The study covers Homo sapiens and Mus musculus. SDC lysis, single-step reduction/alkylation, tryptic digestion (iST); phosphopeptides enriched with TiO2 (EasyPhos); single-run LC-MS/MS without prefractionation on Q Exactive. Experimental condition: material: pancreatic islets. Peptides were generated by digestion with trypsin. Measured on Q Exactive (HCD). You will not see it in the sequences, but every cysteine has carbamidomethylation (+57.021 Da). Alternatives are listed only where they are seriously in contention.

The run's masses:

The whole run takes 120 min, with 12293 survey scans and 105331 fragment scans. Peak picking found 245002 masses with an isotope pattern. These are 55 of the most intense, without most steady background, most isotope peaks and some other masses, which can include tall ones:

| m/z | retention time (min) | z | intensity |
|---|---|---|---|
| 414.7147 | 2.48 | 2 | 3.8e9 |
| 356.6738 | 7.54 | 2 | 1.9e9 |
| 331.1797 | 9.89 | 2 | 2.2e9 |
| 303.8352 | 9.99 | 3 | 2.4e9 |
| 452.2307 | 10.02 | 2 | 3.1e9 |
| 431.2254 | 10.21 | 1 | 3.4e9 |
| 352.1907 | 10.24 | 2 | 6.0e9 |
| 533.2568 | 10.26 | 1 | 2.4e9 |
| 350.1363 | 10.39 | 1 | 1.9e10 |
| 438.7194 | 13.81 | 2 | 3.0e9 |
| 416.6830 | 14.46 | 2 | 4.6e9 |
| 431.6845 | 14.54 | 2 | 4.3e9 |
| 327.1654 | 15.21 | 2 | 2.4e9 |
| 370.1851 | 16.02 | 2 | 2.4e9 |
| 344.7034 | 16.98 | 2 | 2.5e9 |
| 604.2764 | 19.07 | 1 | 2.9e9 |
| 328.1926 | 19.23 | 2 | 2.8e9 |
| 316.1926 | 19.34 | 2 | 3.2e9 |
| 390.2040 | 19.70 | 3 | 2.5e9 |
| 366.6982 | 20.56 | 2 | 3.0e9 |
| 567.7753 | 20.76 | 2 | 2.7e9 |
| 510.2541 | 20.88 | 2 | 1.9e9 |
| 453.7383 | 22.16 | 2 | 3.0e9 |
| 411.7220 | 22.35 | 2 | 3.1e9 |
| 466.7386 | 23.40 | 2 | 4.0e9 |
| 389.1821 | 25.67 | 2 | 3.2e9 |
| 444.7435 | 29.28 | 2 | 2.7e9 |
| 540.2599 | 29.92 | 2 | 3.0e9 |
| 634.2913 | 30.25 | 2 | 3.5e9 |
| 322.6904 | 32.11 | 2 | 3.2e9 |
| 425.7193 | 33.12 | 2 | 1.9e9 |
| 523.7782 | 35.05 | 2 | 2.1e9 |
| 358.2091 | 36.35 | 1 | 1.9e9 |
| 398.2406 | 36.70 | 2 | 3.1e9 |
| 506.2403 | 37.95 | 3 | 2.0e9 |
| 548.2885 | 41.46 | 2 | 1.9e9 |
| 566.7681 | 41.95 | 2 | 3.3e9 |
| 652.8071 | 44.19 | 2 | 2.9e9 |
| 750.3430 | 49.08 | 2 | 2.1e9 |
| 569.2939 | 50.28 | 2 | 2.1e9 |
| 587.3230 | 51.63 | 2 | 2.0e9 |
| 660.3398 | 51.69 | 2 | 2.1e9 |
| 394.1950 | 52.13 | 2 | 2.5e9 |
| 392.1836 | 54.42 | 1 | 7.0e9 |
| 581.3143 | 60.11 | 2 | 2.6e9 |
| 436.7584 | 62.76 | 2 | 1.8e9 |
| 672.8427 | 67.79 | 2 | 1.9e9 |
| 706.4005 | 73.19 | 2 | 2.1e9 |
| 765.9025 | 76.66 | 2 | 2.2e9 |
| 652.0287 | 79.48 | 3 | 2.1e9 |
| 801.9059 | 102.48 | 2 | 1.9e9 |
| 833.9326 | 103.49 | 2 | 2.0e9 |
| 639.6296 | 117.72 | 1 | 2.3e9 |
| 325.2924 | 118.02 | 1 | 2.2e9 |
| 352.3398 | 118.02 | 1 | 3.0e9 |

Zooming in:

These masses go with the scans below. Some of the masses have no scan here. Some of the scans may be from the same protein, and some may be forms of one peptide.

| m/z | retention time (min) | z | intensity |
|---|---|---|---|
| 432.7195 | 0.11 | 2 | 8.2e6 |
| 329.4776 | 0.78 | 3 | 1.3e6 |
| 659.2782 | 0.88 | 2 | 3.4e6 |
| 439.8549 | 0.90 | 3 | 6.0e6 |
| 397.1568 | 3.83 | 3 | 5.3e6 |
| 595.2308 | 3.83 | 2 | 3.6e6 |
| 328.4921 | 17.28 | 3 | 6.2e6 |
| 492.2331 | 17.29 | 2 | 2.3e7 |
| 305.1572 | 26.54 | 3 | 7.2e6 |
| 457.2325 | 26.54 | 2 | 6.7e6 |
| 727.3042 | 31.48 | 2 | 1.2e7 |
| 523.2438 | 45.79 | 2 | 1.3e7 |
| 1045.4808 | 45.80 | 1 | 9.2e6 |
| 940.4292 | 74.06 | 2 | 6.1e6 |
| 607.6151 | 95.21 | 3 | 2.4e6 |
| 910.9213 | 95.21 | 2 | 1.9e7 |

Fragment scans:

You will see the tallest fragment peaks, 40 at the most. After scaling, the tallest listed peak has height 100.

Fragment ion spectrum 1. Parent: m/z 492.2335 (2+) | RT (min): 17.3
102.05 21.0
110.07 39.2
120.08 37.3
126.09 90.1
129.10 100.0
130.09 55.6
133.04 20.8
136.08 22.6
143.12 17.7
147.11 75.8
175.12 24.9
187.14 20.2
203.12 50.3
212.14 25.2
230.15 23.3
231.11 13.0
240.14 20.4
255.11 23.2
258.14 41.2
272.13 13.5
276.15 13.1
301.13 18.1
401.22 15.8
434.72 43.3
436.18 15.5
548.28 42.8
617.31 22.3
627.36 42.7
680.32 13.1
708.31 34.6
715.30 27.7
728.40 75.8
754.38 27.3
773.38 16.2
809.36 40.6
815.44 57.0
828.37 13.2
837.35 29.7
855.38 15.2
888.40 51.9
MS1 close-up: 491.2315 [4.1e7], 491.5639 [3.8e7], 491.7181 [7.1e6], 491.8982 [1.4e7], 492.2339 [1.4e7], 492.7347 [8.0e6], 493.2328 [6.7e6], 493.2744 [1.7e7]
What each peak is: y1 +K 147.11, y2 +E 276.15, y3 +C 436.18, y6^2+ +RLY 434.72, b2 +DR 272.13, b4 +LY 548.28, b5 +C 708.31, b6 +E 837.35, y1-H2O 129.10, y1-NH3 130.09, y2-H2O 258.14, b2-NH3 255.11, a5 680.32, a6 809.36, imm(E) 102.05, imm(C(cam)) 133.04, imm(Y) 136.08
Match: DRLYCEK [almost certain]
From: Isoleucine--tRNA ligase, mitochondrial (IARS2, Q9NSE4)

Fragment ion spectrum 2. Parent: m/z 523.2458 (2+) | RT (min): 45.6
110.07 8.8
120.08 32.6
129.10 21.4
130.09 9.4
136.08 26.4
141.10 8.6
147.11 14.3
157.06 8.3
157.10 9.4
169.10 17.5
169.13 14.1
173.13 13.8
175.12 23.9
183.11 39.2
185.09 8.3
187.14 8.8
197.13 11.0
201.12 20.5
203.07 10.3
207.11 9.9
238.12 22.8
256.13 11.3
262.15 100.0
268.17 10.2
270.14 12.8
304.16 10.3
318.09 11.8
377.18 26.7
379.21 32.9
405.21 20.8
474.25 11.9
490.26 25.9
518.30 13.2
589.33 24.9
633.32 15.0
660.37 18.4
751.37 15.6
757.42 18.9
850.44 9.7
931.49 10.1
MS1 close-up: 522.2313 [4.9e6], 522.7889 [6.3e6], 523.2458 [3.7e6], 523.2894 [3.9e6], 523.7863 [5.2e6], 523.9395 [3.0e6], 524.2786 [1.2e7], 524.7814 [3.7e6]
What each peak is: y1 +R 175.12, y2 +E 304.16, y3 +T 405.21, y4 +L 518.30, y5 +D 633.32, a2 183.11, a3 270.14
Match: (-17.03)-QVSDDLTER [almost certain]
From: Prohibitin 1 (PHB1, P35232)

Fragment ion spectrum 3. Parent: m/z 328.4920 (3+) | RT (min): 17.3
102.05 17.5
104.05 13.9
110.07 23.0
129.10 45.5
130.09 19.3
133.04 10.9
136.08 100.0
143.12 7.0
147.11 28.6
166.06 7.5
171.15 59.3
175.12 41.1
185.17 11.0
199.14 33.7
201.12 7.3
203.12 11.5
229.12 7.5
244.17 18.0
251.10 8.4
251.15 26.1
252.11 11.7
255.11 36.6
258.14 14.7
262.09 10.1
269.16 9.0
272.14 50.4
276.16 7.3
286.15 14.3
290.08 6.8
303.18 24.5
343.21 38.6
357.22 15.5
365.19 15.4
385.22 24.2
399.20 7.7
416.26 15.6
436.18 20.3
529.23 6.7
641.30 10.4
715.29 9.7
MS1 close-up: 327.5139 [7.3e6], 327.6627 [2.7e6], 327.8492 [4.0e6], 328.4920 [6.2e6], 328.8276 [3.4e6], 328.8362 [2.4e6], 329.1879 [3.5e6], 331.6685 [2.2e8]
The same neutral mass as scan 1, in a different charge state and at about the same time. Shared peaks include scan 1's b2, y1, y2 and y3.
What each peak is: y1 +K 147.11, y2 +E 276.16, y3 +C 436.18, b2 +DR 272.14, b3 +L 385.22, y1-H2O 129.10, y1-NH3 130.09, y2-H2O 258.14, b2-NH3 255.11, a3 357.22, imm(E) 102.05, imm(C(cam)) 133.04, imm(Y) 136.08
Match: DRLYCEK [almost certain]
From: Isoleucine--tRNA ligase, mitochondrial (IARS2, Q9NSE4)

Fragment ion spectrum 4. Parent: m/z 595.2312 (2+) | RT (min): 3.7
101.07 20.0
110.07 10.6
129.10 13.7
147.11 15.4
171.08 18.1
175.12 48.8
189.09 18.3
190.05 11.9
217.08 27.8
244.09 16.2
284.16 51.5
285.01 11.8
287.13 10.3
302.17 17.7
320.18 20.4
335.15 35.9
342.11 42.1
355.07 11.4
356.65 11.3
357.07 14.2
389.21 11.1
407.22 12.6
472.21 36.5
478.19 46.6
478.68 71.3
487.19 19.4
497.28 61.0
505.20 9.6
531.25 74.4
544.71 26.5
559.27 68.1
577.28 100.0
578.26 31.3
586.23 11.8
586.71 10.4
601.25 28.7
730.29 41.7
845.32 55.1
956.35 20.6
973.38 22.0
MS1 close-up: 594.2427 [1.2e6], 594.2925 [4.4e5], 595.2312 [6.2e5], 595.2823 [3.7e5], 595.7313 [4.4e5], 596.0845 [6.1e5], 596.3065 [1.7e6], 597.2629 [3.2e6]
What each peak is: y1 +R 175.12, y2 +C 335.15, y3 +H 472.21, y4 +E 601.25, y5 +E 730.29, y6 +D 845.32, y7 +Q 973.38, y7^2+ 487.19, y8^2+ +D 544.71, b2 +TD 217.08, y5-H2O^2+ 356.65, y7-NH3 956.35, y7-H2O^2+ 478.19, y7-NH3^2+ 478.68, a2 189.09, prec-H2O^2+ 586.23, prec-NH3^2+ 586.71, internal DQ 244.09, imm(Q) 101.07, imm(H) 110.07
Match: TDQDEEHCR [almost certain]
From: Proteasomal ubiquitin receptor ADRM1 (ADRM1, Q16186)

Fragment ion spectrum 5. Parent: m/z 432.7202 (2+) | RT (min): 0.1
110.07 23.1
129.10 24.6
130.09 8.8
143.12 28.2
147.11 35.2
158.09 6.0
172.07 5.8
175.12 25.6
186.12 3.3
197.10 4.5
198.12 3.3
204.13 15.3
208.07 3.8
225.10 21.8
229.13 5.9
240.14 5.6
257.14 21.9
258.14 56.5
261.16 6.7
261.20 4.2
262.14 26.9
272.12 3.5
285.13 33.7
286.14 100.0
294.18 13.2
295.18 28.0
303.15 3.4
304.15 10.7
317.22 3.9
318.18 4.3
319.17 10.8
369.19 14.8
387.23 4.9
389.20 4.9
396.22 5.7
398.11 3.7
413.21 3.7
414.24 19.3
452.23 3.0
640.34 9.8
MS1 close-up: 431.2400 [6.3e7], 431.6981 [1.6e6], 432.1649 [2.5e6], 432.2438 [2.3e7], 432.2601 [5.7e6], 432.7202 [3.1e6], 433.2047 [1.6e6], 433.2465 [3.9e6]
What each peak is: y1 +K 147.11, y3 +HE 413.21, y5 +LN 640.34, y6^2+ +H 389.20, b2 +SH 225.10, b4 +LN 452.23, y1-H2O 129.10, y1-NH3 130.09, y2-H2O 258.14, b5-H2O^2+ 286.14, a2 197.10, imm(H) 110.07
Match: SHLNHEK [highly likely]
From: NADP-dependent malic enzyme, mitochondrial (ME3, Q16798)

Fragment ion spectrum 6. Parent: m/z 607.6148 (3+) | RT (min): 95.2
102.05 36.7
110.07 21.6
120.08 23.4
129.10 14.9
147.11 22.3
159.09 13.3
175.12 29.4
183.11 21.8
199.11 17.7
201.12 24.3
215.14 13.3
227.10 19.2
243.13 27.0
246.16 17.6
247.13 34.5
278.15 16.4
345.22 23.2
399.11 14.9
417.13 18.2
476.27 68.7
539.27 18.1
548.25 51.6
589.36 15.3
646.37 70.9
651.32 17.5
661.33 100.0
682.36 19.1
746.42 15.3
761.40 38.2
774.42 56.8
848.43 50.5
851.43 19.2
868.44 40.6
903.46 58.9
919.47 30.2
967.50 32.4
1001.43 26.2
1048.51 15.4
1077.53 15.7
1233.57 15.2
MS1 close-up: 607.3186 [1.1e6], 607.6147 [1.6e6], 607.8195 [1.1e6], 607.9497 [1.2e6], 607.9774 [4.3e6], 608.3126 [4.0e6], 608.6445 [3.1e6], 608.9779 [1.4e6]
What each peak is: y1 +K 147.11, y2 +M 278.15, y5 +MLE 651.32, y7 +SI 851.43, y9 +PE 1077.53, y9^2+ 539.27, y1-H2O 129.10, a1 102.05, a2 201.12
Match: EVEGDDVPESIMLEMK [highly likely]
From: Heterogeneous nuclear ribonucleoprotein U-like protein 2 (HNRNPUL2, Q1KMD3)
Looks chimeric with: RFDEILEASDGIMVAR, 3+, precursor 607.98. Ions: y1 175.12, y2 246.16, y3 345.22, y4 476.27, b4 548.25, y6 646.37, b5 661.33, y7 761.40, b6 774.42, y8 848.43, b7 903.46, y9 919.47, y10 1048.51, b11 1233.57

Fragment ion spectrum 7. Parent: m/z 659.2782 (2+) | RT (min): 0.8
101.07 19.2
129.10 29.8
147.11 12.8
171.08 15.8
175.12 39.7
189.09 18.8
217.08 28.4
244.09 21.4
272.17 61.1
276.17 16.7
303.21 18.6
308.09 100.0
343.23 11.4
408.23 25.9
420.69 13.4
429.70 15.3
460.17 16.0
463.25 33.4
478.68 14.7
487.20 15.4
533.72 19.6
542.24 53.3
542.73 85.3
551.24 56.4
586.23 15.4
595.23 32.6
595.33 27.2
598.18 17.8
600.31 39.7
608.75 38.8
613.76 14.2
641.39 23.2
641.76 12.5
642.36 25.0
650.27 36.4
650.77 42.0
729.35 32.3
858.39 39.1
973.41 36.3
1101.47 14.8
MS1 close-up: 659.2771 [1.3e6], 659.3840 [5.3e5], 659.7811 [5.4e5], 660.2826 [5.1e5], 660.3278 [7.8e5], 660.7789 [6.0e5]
Relative to scan 4, this peptide measures about 128.09 Da heavier. Shared peaks include that scan's b2. Shifted by that mass: scan 4's y1 to 303.21 (y2 here), y2 to 463.25 (y3 here), y3 to 600.31 (y4 here), y4 to 729.35 (y5 here), y5 to 858.39 (y6 here).
What each peak is: y1 +K 147.11, y2 +R 303.21, y3 +C 463.25, y4 +H 600.31, y5 +E 729.35, y6 +E 858.39, y6^2+ 429.70, y7 +D 973.41, y8 +Q 1101.47, y8^2+ 551.24, y9^2+ +D 608.75, b2 +TD 217.08, b4 +QD 460.17, b9^2+ 586.23, y1-H2O 129.10, y6-H2O^2+ 420.69, y8-H2O^2+ 542.24, y8-NH3^2+ 542.73, a2 189.09, prec-H2O^2+ 650.27, prec-NH3^2+ 650.77, internal DQ 244.09, imm(Q) 101.07
Match: TDQDEEHCRK [almost certain]
From: Proteasomal ubiquitin receptor ADRM1 (ADRM1, Q16186)

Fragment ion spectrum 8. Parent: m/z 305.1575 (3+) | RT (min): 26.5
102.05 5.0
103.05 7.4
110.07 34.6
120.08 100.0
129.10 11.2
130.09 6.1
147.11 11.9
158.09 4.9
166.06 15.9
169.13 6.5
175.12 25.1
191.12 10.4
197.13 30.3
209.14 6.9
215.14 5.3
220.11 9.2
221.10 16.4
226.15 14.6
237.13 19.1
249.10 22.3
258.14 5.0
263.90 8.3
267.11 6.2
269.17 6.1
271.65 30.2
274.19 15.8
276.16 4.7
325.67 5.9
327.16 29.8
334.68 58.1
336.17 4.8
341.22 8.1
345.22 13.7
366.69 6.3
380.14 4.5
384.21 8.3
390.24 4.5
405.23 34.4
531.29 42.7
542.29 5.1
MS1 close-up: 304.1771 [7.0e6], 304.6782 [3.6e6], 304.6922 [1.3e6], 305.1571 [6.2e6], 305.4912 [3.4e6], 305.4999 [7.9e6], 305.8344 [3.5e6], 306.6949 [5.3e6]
What each peak is: y1 +R 175.12, y2 +V 274.19, y3 +M 405.23, y4 +H 542.29, y4^2+ 271.65, y5^2+ +E 336.17, y1-NH3 158.09, y5-H2O^2+ 327.16, a1 102.05, a2 215.14, imm(H) 110.07
Match: ELEHMVR [almost certain]
From: D-aminoacyl-tRNA deacylase 1 (DTD1, Q8TEA8)

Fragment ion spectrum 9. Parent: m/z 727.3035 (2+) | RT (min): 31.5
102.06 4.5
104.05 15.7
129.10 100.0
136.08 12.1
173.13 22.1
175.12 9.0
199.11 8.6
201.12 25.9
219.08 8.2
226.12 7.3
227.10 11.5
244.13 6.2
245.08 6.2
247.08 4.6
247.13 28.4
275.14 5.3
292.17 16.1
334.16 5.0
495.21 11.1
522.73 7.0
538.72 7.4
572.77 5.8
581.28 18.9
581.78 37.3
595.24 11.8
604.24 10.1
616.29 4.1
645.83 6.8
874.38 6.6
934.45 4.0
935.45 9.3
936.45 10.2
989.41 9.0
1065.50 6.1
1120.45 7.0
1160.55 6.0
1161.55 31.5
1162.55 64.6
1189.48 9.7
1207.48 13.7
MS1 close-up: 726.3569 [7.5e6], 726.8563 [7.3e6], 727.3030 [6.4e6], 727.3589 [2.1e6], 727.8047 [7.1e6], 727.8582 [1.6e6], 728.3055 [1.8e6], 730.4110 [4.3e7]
What each peak is: y2 +LD 247.13, y3 +S 334.16, b2 +DK 244.13, b5 +KDE 616.29, b7 +EE 874.38, b8 +D 989.41, b8^2+ 495.21, b9 +M 1120.45, b10 +S 1207.48, b10^2+ 604.24, b2-H2O 226.12, b2-NH3 227.10, b10-H2O 1189.48, b10-H2O^2+ 595.24, imm(E) 102.06, imm(M) 104.05
Match: DKKDEEEDMSLD [almost certain]
From: Proteasomal ubiquitin receptor ADRM1 (ADRM1, Q16186)

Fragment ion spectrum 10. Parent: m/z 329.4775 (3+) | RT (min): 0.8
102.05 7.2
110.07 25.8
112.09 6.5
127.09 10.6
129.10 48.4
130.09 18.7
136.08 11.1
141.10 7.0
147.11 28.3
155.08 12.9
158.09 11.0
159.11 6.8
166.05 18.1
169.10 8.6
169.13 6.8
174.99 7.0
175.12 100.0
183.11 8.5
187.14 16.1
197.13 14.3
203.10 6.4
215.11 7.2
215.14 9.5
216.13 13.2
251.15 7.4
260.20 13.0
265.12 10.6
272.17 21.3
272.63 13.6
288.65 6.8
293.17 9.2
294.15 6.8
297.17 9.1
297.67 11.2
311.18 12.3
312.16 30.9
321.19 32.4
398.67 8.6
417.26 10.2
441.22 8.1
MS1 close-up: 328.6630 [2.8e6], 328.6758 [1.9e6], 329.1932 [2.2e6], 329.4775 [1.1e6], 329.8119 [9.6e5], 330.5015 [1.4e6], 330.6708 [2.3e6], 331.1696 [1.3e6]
What each peak is: y1 +R 175.12, y3 +HE 441.22, y1-NH3 158.09, y6-H2O^2+ 398.67, b2-H2O 155.08, imm(E) 102.05, imm(H) 110.07, imm(R-NH3) 112.09
Match: ATEEDHER [more likely than not]
From: ELKS/Rab6-interacting/CAST family member 1 (ERC1, Q8IUD2), if the peptide is right

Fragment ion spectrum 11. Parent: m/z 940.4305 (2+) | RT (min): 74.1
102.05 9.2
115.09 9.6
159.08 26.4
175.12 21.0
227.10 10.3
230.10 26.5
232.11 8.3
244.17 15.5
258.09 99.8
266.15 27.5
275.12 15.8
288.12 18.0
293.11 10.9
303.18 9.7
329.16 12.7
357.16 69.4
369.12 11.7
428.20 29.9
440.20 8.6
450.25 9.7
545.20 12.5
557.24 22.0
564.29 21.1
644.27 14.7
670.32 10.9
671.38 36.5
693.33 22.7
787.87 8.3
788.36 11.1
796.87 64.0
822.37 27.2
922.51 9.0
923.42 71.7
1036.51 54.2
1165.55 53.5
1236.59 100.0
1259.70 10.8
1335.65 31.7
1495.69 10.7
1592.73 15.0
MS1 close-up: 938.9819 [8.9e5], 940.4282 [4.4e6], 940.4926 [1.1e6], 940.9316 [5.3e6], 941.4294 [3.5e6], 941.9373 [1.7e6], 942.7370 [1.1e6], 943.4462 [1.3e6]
What each peak is: y1 +R 175.12, y2 +Q 303.18, y3 +F 450.25, y4 +N 564.29, y5 +E 693.33, y6 +E 822.37, y7 +T 923.42, y8 +L 1036.51, y9 +E 1165.55, y10 +A 1236.59, y11 +V 1335.65, y12 +C 1495.69, y13 +P 1592.73, y13^2+ 796.87, b2 +TG 159.08, b3 +E 288.12, b5 +PC 545.20, b6 +V 644.27, y13-H2O^2+ 787.87, y13-NH3^2+ 788.36, internal EP 227.10, internal PC-CO 230.10, internal PC 258.09, internal PCV 357.16, internal PCVA 428.20, internal PCVAE 557.24, internal PCVAEL 670.32, imm(E) 102.05
Match: TGEPCVAELTEENFQR [almost certain]
From: ELKS/Rab6-interacting/CAST family member 1 (ERC1, Q8IUD2)

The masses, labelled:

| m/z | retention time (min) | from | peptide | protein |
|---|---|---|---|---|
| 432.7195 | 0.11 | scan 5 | SHLNHEK | ME3 |
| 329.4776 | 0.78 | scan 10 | ATEEDHER (uncertain) | ERC1, if the peptide is right |
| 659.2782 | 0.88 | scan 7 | TDQDEEHCRK | ADRM1 |
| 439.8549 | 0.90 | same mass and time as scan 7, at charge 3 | TDQDEEHCRK | ADRM1 |
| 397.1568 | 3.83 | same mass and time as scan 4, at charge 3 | TDQDEEHCR | ADRM1 |
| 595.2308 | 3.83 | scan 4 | TDQDEEHCR | ADRM1 |
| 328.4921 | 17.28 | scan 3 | DRLYCEK | IARS2 |
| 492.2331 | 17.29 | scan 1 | DRLYCEK | IARS2 |
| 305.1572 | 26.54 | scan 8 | ELEHMVR | DTD1 |
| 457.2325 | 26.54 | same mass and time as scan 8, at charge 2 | ELEHMVR | DTD1 |
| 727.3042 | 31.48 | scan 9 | DKKDEEEDMSLD | ADRM1 |
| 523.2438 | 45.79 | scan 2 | (-17.03)-QVSDDLTER | PHB1 |
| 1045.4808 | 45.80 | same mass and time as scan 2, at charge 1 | (-17.03)-QVSDDLTER | PHB1 |
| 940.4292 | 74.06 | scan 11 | TGEPCVAELTEENFQR | ERC1 |
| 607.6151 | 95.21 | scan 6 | EVEGDDVPESIMLEMK | HNRNPUL2 |
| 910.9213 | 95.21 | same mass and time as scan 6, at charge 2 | EVEGDDVPESIMLEMK | HNRNPUL2 |

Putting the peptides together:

- Scans 4, 7 and 9: 3 peptides of Proteasomal ubiquitin receptor ADRM1 (ADRM1, Q16186). These scans cover residues 114-123 and 396-407 of its 407 residues.